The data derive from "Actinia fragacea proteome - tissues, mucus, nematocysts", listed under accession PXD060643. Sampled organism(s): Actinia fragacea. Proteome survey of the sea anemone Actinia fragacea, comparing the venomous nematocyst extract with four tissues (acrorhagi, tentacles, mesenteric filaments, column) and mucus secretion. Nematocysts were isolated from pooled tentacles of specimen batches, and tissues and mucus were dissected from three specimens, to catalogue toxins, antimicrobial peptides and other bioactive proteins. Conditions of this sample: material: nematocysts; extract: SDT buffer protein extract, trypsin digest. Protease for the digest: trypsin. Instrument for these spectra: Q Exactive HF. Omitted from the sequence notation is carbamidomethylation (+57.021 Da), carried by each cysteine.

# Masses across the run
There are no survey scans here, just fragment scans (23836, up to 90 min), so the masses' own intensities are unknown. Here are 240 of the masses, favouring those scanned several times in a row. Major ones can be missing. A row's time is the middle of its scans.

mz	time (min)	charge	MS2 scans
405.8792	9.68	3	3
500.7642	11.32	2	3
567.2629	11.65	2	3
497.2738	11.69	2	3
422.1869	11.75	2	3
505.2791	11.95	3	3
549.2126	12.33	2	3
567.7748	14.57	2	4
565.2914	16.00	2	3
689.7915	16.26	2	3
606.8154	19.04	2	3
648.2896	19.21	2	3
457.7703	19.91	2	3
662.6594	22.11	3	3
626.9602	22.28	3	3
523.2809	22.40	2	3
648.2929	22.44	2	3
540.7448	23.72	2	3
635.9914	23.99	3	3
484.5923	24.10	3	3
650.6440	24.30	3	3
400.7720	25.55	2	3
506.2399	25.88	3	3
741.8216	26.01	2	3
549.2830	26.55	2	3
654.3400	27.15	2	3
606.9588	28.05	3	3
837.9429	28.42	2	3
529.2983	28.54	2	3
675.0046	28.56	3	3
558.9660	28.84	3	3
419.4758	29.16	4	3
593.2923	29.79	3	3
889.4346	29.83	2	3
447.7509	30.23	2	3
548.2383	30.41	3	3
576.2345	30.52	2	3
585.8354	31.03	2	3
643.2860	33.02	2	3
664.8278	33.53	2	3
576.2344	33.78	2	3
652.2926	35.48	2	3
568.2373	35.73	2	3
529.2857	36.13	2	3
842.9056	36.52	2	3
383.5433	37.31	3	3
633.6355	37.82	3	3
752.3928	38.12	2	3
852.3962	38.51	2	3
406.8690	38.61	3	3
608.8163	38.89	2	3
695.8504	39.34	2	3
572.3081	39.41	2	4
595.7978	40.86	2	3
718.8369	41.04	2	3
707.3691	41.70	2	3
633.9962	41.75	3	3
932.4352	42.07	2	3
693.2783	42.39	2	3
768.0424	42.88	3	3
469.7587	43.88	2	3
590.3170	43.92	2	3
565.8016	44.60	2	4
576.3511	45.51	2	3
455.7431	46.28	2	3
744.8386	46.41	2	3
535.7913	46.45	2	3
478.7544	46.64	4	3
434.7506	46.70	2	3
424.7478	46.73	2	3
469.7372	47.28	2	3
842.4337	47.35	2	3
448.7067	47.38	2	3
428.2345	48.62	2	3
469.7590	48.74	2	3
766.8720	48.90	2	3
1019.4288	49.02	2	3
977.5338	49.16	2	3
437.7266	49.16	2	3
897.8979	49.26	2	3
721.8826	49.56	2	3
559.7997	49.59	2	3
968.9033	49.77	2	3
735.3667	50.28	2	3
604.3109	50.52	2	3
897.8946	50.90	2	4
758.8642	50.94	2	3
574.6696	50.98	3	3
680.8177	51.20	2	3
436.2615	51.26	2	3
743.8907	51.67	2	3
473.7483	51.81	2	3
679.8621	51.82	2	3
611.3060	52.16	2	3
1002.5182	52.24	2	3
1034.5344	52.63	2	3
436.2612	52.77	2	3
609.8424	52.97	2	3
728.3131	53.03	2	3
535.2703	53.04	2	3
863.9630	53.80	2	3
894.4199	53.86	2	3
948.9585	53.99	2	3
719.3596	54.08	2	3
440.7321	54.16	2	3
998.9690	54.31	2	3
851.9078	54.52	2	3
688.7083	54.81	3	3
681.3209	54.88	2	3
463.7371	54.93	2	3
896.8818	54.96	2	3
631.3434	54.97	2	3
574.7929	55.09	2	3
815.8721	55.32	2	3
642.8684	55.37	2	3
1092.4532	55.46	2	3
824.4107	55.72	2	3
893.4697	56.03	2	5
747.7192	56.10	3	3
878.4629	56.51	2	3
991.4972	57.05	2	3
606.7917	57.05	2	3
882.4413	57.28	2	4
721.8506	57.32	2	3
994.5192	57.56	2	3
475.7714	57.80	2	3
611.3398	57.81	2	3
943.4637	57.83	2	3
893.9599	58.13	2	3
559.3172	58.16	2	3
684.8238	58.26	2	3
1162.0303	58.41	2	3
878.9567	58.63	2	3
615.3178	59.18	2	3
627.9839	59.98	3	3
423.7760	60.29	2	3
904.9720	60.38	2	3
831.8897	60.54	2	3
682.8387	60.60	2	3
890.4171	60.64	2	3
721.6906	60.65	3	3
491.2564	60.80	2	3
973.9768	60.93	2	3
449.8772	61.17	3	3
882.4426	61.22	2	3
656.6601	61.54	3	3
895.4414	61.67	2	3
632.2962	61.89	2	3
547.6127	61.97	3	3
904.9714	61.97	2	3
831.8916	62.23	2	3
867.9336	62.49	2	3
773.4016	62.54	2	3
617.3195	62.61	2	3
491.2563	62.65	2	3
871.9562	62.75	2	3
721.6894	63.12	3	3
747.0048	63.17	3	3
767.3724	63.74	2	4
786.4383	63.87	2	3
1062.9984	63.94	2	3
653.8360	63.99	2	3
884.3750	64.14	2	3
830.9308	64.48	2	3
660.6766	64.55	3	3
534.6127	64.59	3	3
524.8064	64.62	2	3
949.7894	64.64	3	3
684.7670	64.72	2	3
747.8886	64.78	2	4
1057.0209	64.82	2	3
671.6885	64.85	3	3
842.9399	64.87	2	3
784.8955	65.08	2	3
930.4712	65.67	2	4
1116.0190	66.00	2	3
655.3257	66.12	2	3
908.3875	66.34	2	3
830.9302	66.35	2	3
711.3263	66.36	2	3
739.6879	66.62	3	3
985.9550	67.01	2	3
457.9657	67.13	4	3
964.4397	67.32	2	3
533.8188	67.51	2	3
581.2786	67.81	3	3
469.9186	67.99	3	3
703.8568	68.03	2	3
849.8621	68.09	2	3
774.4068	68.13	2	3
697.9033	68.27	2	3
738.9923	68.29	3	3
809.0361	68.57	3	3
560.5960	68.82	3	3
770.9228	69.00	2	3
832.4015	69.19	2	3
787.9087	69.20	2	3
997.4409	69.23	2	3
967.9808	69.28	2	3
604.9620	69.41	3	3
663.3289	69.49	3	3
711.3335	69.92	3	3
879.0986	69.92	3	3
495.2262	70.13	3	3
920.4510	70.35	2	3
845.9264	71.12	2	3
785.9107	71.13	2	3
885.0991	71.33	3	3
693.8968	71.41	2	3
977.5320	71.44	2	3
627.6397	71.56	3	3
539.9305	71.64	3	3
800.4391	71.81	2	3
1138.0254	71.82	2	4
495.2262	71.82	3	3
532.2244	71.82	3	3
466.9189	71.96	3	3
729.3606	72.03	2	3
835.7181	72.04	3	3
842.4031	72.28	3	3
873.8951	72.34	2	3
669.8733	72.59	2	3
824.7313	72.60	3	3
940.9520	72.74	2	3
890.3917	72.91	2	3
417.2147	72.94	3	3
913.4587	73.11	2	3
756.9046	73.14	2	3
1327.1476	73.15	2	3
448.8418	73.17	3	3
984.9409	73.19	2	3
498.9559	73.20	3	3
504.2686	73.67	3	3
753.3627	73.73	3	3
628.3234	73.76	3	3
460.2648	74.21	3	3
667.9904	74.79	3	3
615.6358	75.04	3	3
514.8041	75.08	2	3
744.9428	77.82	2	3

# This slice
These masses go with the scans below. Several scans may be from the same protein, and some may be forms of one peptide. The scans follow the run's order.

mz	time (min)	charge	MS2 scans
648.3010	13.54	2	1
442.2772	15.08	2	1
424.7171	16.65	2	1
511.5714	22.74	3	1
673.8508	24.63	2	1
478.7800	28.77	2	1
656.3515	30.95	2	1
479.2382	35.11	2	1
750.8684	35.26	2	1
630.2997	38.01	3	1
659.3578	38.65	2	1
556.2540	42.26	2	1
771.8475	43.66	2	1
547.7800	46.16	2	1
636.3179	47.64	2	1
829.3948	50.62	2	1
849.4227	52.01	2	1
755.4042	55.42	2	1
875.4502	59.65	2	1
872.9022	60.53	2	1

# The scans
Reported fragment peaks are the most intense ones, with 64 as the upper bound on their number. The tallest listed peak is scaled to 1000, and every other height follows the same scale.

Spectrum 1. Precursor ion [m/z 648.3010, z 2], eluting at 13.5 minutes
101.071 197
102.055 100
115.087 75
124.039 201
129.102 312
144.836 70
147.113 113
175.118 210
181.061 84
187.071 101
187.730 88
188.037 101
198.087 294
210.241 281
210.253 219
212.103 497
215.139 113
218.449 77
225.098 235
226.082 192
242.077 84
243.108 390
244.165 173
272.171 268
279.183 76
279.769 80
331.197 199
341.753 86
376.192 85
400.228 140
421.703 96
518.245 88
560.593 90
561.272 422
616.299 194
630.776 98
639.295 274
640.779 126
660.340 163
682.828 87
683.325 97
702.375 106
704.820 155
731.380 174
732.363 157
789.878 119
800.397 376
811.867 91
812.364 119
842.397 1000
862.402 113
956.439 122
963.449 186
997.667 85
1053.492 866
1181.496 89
Fragment matches: {"a1": 101.07, "imm(E)": 102.06, "y1": 175.12, "int(NP)": 212.10, "b2-H2O": 225.10, "b2-NH3": 226.08, "b2": 243.11, "y2": 272.17, "y3": 400.23, "y7^2+": 421.70, "y9-H2O^2+": 518.25, "y5": 616.30, "parent-H2O^2+": 639.30, "y7": 842.40, "y8": 956.44, "y9": 1053.49}
Suggested sequence: QNPNPETDQPR
Posterior probability: 0.99
Protein: Branchpoint-bridging protein (LOC116298489, A0A6P8IBH1, Actinia tenebrosa)

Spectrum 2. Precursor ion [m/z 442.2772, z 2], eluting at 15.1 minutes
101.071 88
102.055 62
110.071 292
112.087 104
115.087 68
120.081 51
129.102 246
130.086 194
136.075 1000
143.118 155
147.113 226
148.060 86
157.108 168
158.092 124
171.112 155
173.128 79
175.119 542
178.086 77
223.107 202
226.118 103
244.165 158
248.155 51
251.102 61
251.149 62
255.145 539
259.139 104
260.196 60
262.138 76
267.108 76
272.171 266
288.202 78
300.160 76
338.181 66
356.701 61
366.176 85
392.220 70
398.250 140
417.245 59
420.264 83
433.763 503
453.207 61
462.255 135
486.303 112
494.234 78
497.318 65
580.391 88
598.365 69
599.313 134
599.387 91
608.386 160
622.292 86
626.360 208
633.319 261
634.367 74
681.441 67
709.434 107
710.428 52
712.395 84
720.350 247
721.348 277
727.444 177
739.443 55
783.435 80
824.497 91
Fragment matches: {"imm(Q)": 101.07, "imm(R-NH3)": 112.09, "y1-H2O": 157.11, "y1-NH3": 158.09, "y1": 175.12, "b4^2+": 248.16, "y2-NH3": 259.14, "b3": 398.25, "parent-NH3^2+": 433.76, "y4": 486.30, "a5": 580.39, "y5": 599.39, "b5": 608.39, "a6": 681.44, "b6": 709.43, "y6": 727.44}
Suggested sequence: RQLPITR
Posterior probability: 0.99
Protein: F-actin-capping protein subunit alpha (LOC116307558, A0A6P8JA57, Actinia tenebrosa)

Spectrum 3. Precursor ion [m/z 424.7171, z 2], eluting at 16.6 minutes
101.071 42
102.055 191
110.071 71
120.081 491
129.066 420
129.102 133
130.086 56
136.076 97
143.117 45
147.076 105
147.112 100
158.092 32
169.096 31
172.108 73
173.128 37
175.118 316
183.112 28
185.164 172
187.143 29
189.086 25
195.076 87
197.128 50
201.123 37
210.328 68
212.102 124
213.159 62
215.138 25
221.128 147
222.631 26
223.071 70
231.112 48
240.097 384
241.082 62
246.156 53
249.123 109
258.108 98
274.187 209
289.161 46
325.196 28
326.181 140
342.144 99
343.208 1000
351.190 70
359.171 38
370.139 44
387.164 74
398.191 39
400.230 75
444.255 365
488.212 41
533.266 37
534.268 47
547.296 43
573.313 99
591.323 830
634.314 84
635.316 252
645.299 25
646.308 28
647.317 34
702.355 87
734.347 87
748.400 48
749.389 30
Fragment matches: {"imm(Q)": 101.07, "a1": 102.06, "imm(F)": 120.08, "y1-NH3": 158.09, "int(PA)": 169.10, "y1": 175.12, "int(FT-CO)": 221.13, "y4^2+": 222.63, "int(FT-H2O)": 231.11, "b2-H2O": 240.10, "b2-NH3": 241.08, "y2": 246.16, "int(FT)": 249.12, "b2": 258.11, "y3-H2O": 325.20, "y3-NH3": 326.18, "y3": 343.21, "y6-H2O^2+": 351.19, "b3-H2O": 387.16, "y4": 444.26, "b4-H2O": 488.21, "y5-H2O": 573.31, "y5": 591.32, "y6-NH3": 702.36}
Suggested sequence: EQFTPAR
Posterior probability: 0.99
Protein: F-actin-capping protein subunit alpha (LOC116307558, A0A6P8JA57, Actinia tenebrosa)

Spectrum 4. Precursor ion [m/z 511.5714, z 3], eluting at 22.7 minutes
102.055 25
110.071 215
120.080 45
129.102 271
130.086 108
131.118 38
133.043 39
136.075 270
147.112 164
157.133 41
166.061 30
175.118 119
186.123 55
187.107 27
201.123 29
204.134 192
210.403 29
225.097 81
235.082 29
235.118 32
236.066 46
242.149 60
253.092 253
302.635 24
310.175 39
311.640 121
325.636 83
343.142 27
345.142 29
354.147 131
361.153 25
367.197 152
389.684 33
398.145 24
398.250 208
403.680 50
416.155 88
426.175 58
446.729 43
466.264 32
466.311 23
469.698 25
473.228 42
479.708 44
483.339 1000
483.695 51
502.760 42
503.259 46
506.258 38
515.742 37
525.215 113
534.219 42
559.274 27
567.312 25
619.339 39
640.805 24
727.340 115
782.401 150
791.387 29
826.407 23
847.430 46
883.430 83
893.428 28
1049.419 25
Fragment matches: {"imm(H)": 110.07, "y1-H2O": 129.10, "y1-NH3": 130.09, "imm(C(cam))": 133.04, "imm(Y)": 136.08, "y1": 147.11, "y2-H2O": 186.12, "y2-NH3": 187.11, "int(TV)": 201.12, "y2": 204.13, "a2": 225.10, "b2-H2O": 235.08, "int(PH)": 235.12, "b2": 253.09, "b5^2+": 325.64, "int(VCT-H2O)": 343.14, "b6-H2O^2+": 345.14, "b6^2+": 354.15, "int(VCT)": 361.15, "y3": 367.20, "b3-H2O": 398.15, "b7^2+": 403.68, "b3": 416.16, "y4": 466.26, "y12^3+": 473.23, "b8^2+": 483.70, "b9-H2O^2+": 525.22, "b9^2+": 534.22, "y10^2+": 559.27, "y5": 567.31, "y11^2+": 640.81, "y6": 727.34, "y7": 826.41, "y8": 883.43, "b9-H2O": 1049.42}
Suggested sequence: DHYPHGVCTVYGK
Posterior probability: 0.99
Protein: F-actin-capping protein subunit alpha (LOC116307558, A0A6P8JA57, Actinia tenebrosa)

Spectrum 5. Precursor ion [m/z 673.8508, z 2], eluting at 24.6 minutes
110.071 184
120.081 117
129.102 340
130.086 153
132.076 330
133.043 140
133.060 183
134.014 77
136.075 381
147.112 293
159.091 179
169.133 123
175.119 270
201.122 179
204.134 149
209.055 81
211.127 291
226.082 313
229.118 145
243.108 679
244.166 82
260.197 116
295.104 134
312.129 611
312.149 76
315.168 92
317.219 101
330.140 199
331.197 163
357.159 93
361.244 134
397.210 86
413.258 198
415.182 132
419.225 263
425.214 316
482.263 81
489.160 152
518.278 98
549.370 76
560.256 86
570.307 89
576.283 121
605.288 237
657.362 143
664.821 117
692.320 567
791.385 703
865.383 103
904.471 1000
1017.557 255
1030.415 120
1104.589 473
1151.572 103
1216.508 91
Fragment matches: {"y1-H2O": 129.10, "y1-NH3": 130.09, "y1": 147.11, "int(SI)": 201.12, "y2": 204.13, "b2-NH3": 226.08, "b2": 243.11, "b3-H2O": 312.13, "y4-NH3": 315.17, "b3": 330.14, "y5": 419.23, "b4-H2O": 425.21, "y7": 605.29, "y8": 692.32, "y9": 791.39, "y10": 904.47, "y11": 1017.56, "y12": 1104.59}
Suggested sequence: NQSIIVSGESGAGK
Posterior probability: 0.99
Protein: Unconventional myosin-Va-like isoform X1 (LOC116302353, A0A6P8ILF3, Actinia tenebrosa)

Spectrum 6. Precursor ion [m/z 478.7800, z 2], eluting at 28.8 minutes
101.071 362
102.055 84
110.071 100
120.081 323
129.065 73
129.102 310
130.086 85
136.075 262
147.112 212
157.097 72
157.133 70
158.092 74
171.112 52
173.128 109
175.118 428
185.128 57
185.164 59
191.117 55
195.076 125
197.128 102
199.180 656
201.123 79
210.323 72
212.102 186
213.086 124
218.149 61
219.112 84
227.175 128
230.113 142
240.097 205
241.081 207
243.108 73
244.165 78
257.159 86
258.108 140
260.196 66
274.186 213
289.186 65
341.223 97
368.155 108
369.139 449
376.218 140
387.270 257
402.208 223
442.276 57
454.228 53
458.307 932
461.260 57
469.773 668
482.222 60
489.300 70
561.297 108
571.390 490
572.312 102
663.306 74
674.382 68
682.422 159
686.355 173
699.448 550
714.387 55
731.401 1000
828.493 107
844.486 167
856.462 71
Fragment matches: {"a1": 101.07, "imm(E)": 102.06, "int(IA-CO)": 157.13, "y1-NH3": 158.09, "y1": 175.12, "int(IA)": 185.13, "a2": 230.11, "b2-H2O": 240.10, "b2-NH3": 241.08, "y2-NH3": 257.16, "b2": 258.11, "y2": 274.19, "b3-H2O": 368.16, "b3-NH3": 369.14, "y3": 387.27, "y4": 458.31, "parent-H2O^2+": 469.77, "b4-NH3": 482.22, "y5": 571.39, "y6-NH3": 682.42, "y6": 699.45, "y7": 828.49}
Suggested sequence: QEQIAIVR
Posterior probability: 0.99
Protein: Eukaryotic peptide chain release factor GTP-binding subunit ERF3A-like (LOC116298033, A0A6P8I442, Actinia tenebrosa)

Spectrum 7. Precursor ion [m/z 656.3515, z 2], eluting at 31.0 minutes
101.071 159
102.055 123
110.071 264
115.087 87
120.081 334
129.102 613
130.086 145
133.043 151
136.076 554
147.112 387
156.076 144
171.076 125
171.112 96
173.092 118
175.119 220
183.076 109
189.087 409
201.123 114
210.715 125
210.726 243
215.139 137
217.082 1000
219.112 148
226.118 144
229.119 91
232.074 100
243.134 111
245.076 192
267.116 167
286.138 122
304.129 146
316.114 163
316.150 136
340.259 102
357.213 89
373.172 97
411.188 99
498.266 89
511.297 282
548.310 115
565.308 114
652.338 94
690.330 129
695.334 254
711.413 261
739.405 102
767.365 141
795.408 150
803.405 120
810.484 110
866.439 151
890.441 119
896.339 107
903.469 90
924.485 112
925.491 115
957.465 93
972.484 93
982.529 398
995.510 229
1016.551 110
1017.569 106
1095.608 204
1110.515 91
Fragment matches: {"imm(E)": 102.06, "imm(H)": 110.07, "y1-H2O": 129.10, "y1-NH3": 130.09, "y1": 147.11, "a2": 189.09, "b2": 217.08, "int(LGD)": 286.14, "int(DVT)": 316.15, "y3-NH3": 357.21, "int(GDVT)": 373.17, "y4": 511.30, "y10^2+": 548.31, "y6": 711.41, "y7": 810.48, "y9": 982.53, "y10": 1095.61}
Suggested sequence: SELGDVTVHNIK
Posterior probability: 0.99
Protein: N-terminal methionine N(alpha)-acetyltransferase NatE (LOC116291812, A0A6P8HGD2, Actinia tenebrosa)

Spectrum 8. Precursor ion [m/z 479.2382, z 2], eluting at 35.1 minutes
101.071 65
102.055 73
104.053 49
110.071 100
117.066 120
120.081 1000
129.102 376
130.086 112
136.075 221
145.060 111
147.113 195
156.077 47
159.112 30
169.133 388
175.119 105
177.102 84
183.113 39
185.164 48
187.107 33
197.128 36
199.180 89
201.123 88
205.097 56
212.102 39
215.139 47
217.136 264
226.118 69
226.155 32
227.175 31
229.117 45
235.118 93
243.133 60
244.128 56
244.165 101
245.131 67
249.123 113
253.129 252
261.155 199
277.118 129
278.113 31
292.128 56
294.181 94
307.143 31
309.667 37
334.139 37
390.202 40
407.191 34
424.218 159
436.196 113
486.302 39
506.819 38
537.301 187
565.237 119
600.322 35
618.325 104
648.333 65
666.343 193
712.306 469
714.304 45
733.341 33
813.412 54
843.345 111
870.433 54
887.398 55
Fragment matches: {"imm(E)": 102.06, "a2": 117.07, "imm(F)": 120.08, "y1-H2O": 129.10, "y1-NH3": 130.09, "imm(Y)": 136.08, "b2": 145.06, "y1": 147.11, "y2-NH3": 244.13, "y2": 261.16, "b3": 292.13, "int(GFE)": 334.14, "int(FEL)": 390.20, "y3-NH3": 407.19, "y3": 424.22, "y4": 537.30, "y5-H2O": 648.33, "y5": 666.34, "y6": 813.41, "y7": 870.43}
Suggested sequence: SGFELYNK
Posterior probability: 0.99
Protein: Sushi, von Willebrand factor type A, EGF and pentraxin domain-containing protein 1-like (LOC116291845, A0A6P8HJ87, Actinia tenebrosa)

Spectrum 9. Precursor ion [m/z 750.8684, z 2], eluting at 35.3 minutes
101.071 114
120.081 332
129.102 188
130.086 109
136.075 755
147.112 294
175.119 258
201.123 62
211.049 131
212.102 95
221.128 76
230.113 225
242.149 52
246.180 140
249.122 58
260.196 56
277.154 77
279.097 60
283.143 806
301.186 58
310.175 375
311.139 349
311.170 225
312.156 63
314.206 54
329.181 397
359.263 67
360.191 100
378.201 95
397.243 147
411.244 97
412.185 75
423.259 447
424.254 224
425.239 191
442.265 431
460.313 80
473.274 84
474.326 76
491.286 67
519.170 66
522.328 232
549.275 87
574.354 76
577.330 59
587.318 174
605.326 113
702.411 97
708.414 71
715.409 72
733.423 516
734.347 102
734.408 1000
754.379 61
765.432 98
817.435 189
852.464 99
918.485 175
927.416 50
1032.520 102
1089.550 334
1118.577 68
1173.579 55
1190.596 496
Fragment matches: none
Suggested sequence: none found

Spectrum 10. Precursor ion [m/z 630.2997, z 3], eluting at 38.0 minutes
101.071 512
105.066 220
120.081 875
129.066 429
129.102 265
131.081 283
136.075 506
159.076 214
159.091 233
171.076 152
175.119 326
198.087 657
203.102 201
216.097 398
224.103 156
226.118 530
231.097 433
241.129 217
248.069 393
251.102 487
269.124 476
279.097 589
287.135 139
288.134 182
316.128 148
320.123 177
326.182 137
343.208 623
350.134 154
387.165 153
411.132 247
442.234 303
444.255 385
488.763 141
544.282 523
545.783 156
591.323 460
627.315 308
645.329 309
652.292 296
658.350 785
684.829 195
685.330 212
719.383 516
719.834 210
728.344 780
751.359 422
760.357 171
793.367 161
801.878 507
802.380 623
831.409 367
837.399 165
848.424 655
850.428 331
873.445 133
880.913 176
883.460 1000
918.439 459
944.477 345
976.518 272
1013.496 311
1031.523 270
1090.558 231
Against scan 3, this peptide measures about 1040.46 Da heavier. Shared peaks include scan 3's y1, y3, y4 and y5.
Fragment matches: {"a2": 101.07, "imm(F)": 120.08, "b2": 129.07, "int(AS-CO)": 131.08, "imm(Y)": 136.08, "int(AS)": 159.08, "y1": 175.12, "b3-H2O": 198.09, "b3": 216.10, "int(DY-CO)": 251.10, "b4-H2O": 269.12, "int(DY)": 279.10, "b4": 287.14, "y3-NH3": 326.18, "y3": 343.21, "int(FSD)": 350.13, "y4": 444.26, "y8^2+": 488.76, "y9^2+": 545.78, "y5": 591.32, "y10^2+": 627.32, "y11^2+": 684.83, "y11^2+ isotope": 685.33, "y6": 719.38, "y12-NH3^2+": 719.83, "y12^2+": 728.34, "y13-NH3^2+": 793.37, "y13^2+": 801.88, "y13^2+ isotope": 802.38, "y14^2+": 837.40, "y7": 848.42, "y15^2+": 880.91, "y8": 976.52, "y9": 1090.56}
Suggested sequence: GASAFSDYNKEQFTPAR
Posterior probability: 0.99
Protein: F-actin-capping protein subunit alpha (LOC116307558, A0A6P8JA57, Actinia tenebrosa)

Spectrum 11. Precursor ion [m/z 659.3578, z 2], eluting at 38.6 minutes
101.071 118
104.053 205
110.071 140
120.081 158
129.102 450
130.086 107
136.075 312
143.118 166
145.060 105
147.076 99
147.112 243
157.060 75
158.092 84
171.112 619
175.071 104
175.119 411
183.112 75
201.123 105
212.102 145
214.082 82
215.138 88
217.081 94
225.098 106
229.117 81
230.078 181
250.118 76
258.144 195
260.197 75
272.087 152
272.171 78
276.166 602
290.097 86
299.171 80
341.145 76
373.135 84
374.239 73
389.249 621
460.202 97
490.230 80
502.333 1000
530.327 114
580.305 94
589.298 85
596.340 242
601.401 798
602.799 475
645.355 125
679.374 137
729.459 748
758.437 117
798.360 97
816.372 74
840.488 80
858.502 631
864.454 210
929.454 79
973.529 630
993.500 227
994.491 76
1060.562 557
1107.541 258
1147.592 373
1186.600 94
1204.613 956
Fragment matches: {"imm(Q)": 101.07, "a2": 143.12, "int(GS)": 145.06, "int(SS-CO)": 147.08, "int(SS-H2O)": 157.06, "y1-NH3": 158.09, "b2": 171.11, "int(SS)": 175.07, "y1": 175.12, "int(IT)": 215.14, "b3": 258.14, "int(SSD-H2O)": 272.09, "y2": 276.17, "int(SSD)": 290.10, "int(DEQ)": 373.14, "y3": 389.25, "b5": 460.20, "y4": 502.33, "y5": 601.40, "y6": 729.46, "b8-H2O": 798.36, "b8": 816.37, "y7-H2O": 840.49, "y7": 858.50, "b9": 929.45, "y8": 973.53, "y9": 1060.56, "y10": 1147.59, "y11-H2O": 1186.60, "y11": 1204.61}
Suggested sequence: LGSSDEQVLITR
Posterior probability: 0.90
Protein: F-actin-capping protein subunit alpha (LOC116307558, A0A6P8JA57, Actinia tenebrosa)

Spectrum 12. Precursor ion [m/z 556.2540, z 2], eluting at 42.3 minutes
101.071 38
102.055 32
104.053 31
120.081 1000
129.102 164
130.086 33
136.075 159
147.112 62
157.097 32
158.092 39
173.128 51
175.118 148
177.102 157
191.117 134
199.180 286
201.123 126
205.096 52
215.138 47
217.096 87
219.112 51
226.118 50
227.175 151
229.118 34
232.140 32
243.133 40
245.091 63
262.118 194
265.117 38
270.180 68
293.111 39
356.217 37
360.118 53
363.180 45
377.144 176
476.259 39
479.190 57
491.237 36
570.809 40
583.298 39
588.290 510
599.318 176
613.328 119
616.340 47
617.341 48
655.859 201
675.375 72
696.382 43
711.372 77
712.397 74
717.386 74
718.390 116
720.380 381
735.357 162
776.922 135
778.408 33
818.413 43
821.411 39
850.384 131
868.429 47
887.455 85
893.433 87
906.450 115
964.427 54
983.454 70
Fragment matches: {"imm(Q)": 101.07, "imm(M)": 104.05, "imm(F)": 120.08, "y1-NH3": 158.09, "y1": 175.12, "y2": 232.14, "b2-NH3": 245.09, "b2": 262.12, "b3-NH3": 360.12, "y3": 363.18, "b3": 377.14, "y4": 491.24, "y5": 588.29, "y6": 735.36, "y7": 850.38, "y8": 964.43}
Suggested sequence: FNDFPQMGR
Posterior probability: 0.99
Protein: Eukaryotic peptide chain release factor GTP-binding subunit ERF3A-like (LOC116298033, A0A6P8I442, Actinia tenebrosa)

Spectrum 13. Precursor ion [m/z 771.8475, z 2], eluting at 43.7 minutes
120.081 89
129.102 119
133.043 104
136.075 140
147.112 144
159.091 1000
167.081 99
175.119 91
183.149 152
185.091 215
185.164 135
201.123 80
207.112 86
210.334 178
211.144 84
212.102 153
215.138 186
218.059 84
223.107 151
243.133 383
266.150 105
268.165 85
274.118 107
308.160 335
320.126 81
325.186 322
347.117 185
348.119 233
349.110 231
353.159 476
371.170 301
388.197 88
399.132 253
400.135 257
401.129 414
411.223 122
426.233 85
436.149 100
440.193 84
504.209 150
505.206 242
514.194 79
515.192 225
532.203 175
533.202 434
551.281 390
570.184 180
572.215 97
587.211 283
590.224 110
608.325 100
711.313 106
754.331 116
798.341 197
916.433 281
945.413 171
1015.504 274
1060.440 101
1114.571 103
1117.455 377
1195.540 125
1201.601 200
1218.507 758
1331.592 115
Fragment matches: {"imm(F)": 120.08, "y1-H2O": 129.10, "imm(C(cam))": 133.04, "imm(Y)": 136.08, "y1": 147.11, "b2": 212.10, "b3-NH3": 308.16, "int(GDF)": 320.13, "b3": 325.19, "b4": 426.23, "y5": 551.28, "y6": 711.31, "y7": 798.34, "y8": 945.41, "y9": 1060.44, "y10": 1117.46, "y11": 1218.51, "y12": 1331.59}
Suggested sequence: NPITGDFSCPSGYK
Posterior probability: 0.99
Protein: Macrophage-expressed gene 1 protein-like (LOC116305527, A0A6P8IZG6, Actinia tenebrosa)
Another precursor seems to contribute: LEVSVVDEQNSPVK, 2+, precursor 771.90. Ions: b2 243.13, y8 916.43, y9 1015.50, y10 1114.57, y11 1201.60

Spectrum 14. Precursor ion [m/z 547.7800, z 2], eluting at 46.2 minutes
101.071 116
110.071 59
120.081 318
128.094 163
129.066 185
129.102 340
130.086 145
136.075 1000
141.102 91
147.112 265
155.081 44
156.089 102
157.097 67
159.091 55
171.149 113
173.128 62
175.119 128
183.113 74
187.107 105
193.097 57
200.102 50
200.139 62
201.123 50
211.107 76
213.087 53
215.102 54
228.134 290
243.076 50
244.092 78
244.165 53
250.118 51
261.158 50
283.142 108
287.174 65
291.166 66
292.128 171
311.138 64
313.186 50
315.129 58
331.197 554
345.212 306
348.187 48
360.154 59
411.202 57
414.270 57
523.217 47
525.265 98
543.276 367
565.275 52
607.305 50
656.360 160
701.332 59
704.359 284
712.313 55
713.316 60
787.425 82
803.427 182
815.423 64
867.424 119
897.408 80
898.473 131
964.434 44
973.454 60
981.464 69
Fragment matches: {"a2": 101.07, "imm(F)": 120.08, "b2": 129.07, "y1-H2O": 129.10, "y1-NH3": 130.09, "imm(Y)": 136.08, "y1": 147.11, "int(PD)": 213.09, "int(FL)": 261.16, "int(YF-CO)": 283.14, "b3": 292.13, "int(YF)": 311.14, "y3-H2O": 313.19, "y3": 331.20, "y5-H2O": 525.27, "y5": 543.28, "y6": 656.36, "y7": 803.43}
Suggested sequence: AGYFLPDPSK
Posterior probability: 0.99
Protein: Sushi, von Willebrand factor type A, EGF and pentraxin domain-containing protein 1-like (LOC116291845, A0A6P8HJ87, Actinia tenebrosa)

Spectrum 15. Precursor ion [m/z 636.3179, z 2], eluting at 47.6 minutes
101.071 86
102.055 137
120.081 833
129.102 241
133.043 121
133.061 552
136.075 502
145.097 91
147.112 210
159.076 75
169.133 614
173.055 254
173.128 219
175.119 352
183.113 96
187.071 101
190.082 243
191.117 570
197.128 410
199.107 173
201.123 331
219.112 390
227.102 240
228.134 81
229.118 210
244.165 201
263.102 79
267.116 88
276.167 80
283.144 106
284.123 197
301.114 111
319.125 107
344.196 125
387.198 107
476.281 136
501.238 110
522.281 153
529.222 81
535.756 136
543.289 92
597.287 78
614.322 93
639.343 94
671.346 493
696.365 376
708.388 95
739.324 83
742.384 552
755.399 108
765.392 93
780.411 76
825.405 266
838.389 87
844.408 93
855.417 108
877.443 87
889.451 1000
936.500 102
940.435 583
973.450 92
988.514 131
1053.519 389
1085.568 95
Fragment matches: {"imm(E)": 102.06, "imm(F)": 120.08, "imm(Y)": 136.08, "y1": 175.12, "a2": 191.12, "b2": 219.11, "y2": 276.17, "y4": 476.28, "y5": 639.34, "y6": 696.37, "y7": 825.41, "y8": 940.44, "y9": 1053.52}
Suggested sequence: AFLDEGYTVTR
Posterior probability: 0.99
Protein: Mannan-binding lectin serine protease 1-like (LOC116292343, A0A6P8HI13, Actinia tenebrosa)

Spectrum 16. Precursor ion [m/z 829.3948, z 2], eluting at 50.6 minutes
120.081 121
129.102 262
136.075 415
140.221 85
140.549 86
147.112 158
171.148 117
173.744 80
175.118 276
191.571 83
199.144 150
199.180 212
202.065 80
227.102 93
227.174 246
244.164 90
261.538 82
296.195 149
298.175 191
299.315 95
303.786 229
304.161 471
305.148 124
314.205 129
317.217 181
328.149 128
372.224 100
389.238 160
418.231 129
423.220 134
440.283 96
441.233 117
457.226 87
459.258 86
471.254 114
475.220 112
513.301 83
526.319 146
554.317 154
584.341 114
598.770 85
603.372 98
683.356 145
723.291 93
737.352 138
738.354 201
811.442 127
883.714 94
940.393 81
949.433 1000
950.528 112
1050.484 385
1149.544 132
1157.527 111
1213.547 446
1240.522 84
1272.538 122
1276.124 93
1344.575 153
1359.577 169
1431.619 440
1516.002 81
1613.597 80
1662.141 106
Fragment matches: {"imm(Y)": 136.08, "y1": 175.12, "a2": 199.18, "b2": 227.17, "b3-H2O": 296.20, "b3": 314.21, "y8^2+": 475.22, "y10-NH3^2+": 598.77, "y8": 949.43, "y9": 1050.48, "y10": 1213.55, "y11": 1344.58, "y12": 1431.62}
Suggested sequence: ILSMYTPANEYEAR
Posterior probability: 0.90
Protein: Unconventional myosin-Va-like isoform X1 (LOC116302353, A0A6P8ILF3, Actinia tenebrosa)

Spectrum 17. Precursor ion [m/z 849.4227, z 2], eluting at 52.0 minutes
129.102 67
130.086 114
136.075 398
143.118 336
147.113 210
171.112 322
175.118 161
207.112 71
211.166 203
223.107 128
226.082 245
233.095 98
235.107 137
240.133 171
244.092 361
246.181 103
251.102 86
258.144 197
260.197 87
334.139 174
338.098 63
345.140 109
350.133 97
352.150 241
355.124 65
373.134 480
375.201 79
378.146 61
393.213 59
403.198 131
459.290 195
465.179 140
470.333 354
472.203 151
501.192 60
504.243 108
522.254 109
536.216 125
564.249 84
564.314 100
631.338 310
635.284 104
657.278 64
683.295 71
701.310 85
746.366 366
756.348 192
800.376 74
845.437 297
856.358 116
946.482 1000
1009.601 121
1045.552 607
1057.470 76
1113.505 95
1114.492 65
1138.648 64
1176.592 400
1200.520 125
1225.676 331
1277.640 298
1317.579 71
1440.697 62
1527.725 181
Fragment matches: {"y1-H2O": 129.10, "y1-NH3": 130.09, "imm(Y)": 136.08, "a2": 143.12, "y1": 147.11, "b2": 171.11, "int(SY-CO)": 223.11, "int(TM)": 233.10, "b3-H2O": 240.13, "y2": 246.18, "int(SY)": 251.10, "b3": 258.14, "int(SYT-H2O)": 334.14, "int(SYT)": 352.15, "b4-H2O": 403.20, "y4": 459.29, "b5-H2O": 504.24, "b5": 522.25, "y6": 631.34, "b6-H2O": 635.28, "y7": 746.37, "y8": 845.44, "y9": 946.48, "y10": 1045.55, "y11": 1176.59, "y12": 1277.64, "y13": 1440.70, "y14": 1527.73}
Suggested sequence: AVSYTMVTVDGDNVVK
Posterior probability: 0.99
Protein: Uncharacterized protein LOC116298900 (LOC116298900, A0A6P8I7V3, Actinia tenebrosa)

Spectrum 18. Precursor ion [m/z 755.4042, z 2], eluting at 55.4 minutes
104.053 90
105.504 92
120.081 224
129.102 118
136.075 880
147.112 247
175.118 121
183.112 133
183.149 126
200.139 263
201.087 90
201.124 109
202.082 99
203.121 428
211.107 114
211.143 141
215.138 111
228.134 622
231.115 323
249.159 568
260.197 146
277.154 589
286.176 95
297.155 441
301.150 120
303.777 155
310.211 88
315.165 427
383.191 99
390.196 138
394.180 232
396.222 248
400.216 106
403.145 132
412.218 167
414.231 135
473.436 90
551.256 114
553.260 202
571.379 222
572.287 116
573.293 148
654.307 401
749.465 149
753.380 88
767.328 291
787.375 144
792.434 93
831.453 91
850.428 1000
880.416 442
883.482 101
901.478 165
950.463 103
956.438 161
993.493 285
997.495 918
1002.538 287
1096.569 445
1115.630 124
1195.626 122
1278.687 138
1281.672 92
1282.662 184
Fragment matches: {"imm(F)": 120.08, "y1-H2O": 129.10, "imm(Y)": 136.08, "y1": 147.11, "int(VT-H2O)": 183.11, "a2": 200.14, "int(VT)": 201.12, "int(NS)": 202.08, "b2-NH3": 211.11, "b2": 228.13, "int(SVV)": 286.18, "b3-H2O": 297.16, "int(NSV)": 301.15, "b3": 315.17, "y3": 390.20, "b4-H2O": 396.22, "int(NSVV)": 400.22, "b4": 414.23, "y4": 553.26, "y5": 654.31, "y6": 753.38, "y7": 850.43, "y8": 997.50, "y9": 1096.57, "y10": 1195.63, "y11": 1282.66}
Suggested sequence: LNSVVFPVTYNEK
Posterior probability: 0.99
Protein: N-terminal methionine N(alpha)-acetyltransferase NatE (LOC116291812, A0A6P8HGD2, Actinia tenebrosa)
Another precursor seems to contribute: MVYLTSNEPTIIK, 2+, precursor 754.91. Ions: b2 231.12, y2 260.20, b3 394.18, y5 571.38, y9 1002.54, y10 1115.63, y11 1278.69

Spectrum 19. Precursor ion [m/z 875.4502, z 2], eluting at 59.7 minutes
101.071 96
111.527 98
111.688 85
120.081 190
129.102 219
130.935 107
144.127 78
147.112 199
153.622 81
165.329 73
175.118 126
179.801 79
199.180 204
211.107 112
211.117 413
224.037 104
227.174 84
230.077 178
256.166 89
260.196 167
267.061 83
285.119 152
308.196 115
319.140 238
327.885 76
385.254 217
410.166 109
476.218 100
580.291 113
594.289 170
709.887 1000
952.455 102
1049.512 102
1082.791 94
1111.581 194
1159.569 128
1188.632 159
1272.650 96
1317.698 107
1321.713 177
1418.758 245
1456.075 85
Fragment matches: none
Suggested sequence: no reliable match

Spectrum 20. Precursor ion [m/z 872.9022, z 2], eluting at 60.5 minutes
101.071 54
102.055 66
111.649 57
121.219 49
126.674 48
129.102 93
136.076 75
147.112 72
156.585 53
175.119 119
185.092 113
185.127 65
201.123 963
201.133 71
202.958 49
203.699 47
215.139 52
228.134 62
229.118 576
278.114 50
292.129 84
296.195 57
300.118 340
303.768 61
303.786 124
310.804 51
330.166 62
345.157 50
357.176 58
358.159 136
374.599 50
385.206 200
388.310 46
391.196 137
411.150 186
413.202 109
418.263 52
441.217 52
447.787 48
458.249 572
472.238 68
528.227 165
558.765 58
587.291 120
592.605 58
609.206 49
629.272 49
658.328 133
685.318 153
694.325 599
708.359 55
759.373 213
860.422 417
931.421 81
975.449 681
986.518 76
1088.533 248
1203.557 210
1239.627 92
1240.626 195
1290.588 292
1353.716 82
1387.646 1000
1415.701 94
Fragment matches: {"imm(E)": 102.06, "y1": 175.12, "int(PS)": 185.09, "a2": 201.12, "b2": 229.12, "int(PSD)": 300.12, "a3": 330.17, "b3": 358.16, "int(PSDI)": 413.20, "y3": 458.25, "int(PSDID)": 528.23, "y4": 587.29, "int(PSDIDT)": 629.27, "y5": 658.33, "y12-H2O^2+": 685.32, "y12^2+": 694.33, "y6": 759.37, "y7": 860.42, "y8": 975.45, "y9": 1088.53, "y10": 1203.56, "y11": 1290.59, "y12": 1387.65}
Suggested sequence: DLEPSDIDTTAEPWR
Posterior probability: 0.99
Protein: F-actin-capping protein subunit alpha (LOC116307558, A0A6P8JA57, Actinia tenebrosa)

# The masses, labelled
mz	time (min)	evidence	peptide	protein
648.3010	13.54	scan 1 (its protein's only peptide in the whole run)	QNPNPETDQPR	Branchpoint-bridging protein (A0A6P8IBH1) (rests on one peptide)
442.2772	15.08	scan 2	RQLPITR	F-actin-capping protein subunit alpha (A0A6P8JA57)
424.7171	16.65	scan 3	EQFTPAR	F-actin-capping protein subunit alpha (A0A6P8JA57)
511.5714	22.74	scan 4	DHYPHGVCTVYGK	F-actin-capping protein subunit alpha (A0A6P8JA57)
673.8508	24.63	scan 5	NQSIIVSGESGAGK	Unconventional myosin-Va-like isoform X1 (A0A6P8ILF3)
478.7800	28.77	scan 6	QEQIAIVR	Eukaryotic peptide chain release factor GTP-binding subunit ERF3A-like (A0A6P8I442)
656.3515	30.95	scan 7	SELGDVTVHNIK	N-terminal methionine N(alpha)-acetyltransferase NatE (A0A6P8HGD2)
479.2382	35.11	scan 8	SGFELYNK	Sushi, von Willebrand factor type A, EGF and pentraxin domain-containing protein 1-like (A0A6P8HJ87)
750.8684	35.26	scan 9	unlabelled	-
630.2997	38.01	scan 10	GASAFSDYNKEQFTPAR	F-actin-capping protein subunit alpha (A0A6P8JA57)
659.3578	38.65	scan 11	LGSSDEQVLITR	F-actin-capping protein subunit alpha (A0A6P8JA57)
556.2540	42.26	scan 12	FNDFPQMGR	Eukaryotic peptide chain release factor GTP-binding subunit ERF3A-like (A0A6P8I442)
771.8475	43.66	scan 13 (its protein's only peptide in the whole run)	NPITGDFSCPSGYK	Macrophage-expressed gene 1 protein-like (A0A6P8IZG6) (rests on one peptide)
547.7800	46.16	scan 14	AGYFLPDPSK	Sushi, von Willebrand factor type A, EGF and pentraxin domain-containing protein 1-like (A0A6P8HJ87)
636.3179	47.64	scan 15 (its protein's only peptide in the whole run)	AFLDEGYTVTR	Mannan-binding lectin serine protease 1-like (A0A6P8HI13) (rests on one peptide)
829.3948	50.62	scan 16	ILSMYTPANEYEAR	Unconventional myosin-Va-like isoform X1 (A0A6P8ILF3)
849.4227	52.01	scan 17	AVSYTMVTVDGDNVVK	Uncharacterized protein LOC116298900 (A0A6P8I7V3)
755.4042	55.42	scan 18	LNSVVFPVTYNEK	N-terminal methionine N(alpha)-acetyltransferase NatE (A0A6P8HGD2)
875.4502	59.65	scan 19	unlabelled	-
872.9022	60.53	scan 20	DLEPSDIDTTAEPWR	F-actin-capping protein subunit alpha (A0A6P8JA57)

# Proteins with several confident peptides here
- Scans 2, 3, 4, 10, 11 and 20: 6 peptides of F-actin-capping protein subunit alpha (LOC116307558, A0A6P8JA57, Actinia tenebrosa). These scans cover residues 50-78, 107-121, 134-146 and 263-269 of its 289 residues.
- Scans 5 and 16: 2 peptides of Unconventional myosin-Va-like isoform X1 (LOC116302353, A0A6P8ILF3, Actinia tenebrosa). These scans cover residues 152-165 and 1757-1770 of its 1830 residues.
- Scans 6 and 12: 2 peptides of Eukaryotic peptide chain release factor GTP-binding subunit ERF3A-like (LOC116298033, A0A6P8I442, Actinia tenebrosa). These scans cover residues 523-530 and 542-550 of its 571 residues.
- Scans 7 and 18: 2 peptides of N-terminal methionine N(alpha)-acetyltransferase NatE (LOC116291812, A0A6P8HGD2, Actinia tenebrosa). These scans cover residues 7-18 and 23-35 of its 163 residues.
- Scans 8 and 14: 2 peptides of Sushi, von Willebrand factor type A, EGF and pentraxin domain-containing protein 1-like (LOC116291845, A0A6P8HJ87, Actinia tenebrosa). These scans cover residues 173-180 and 267-276 of its 821 residues.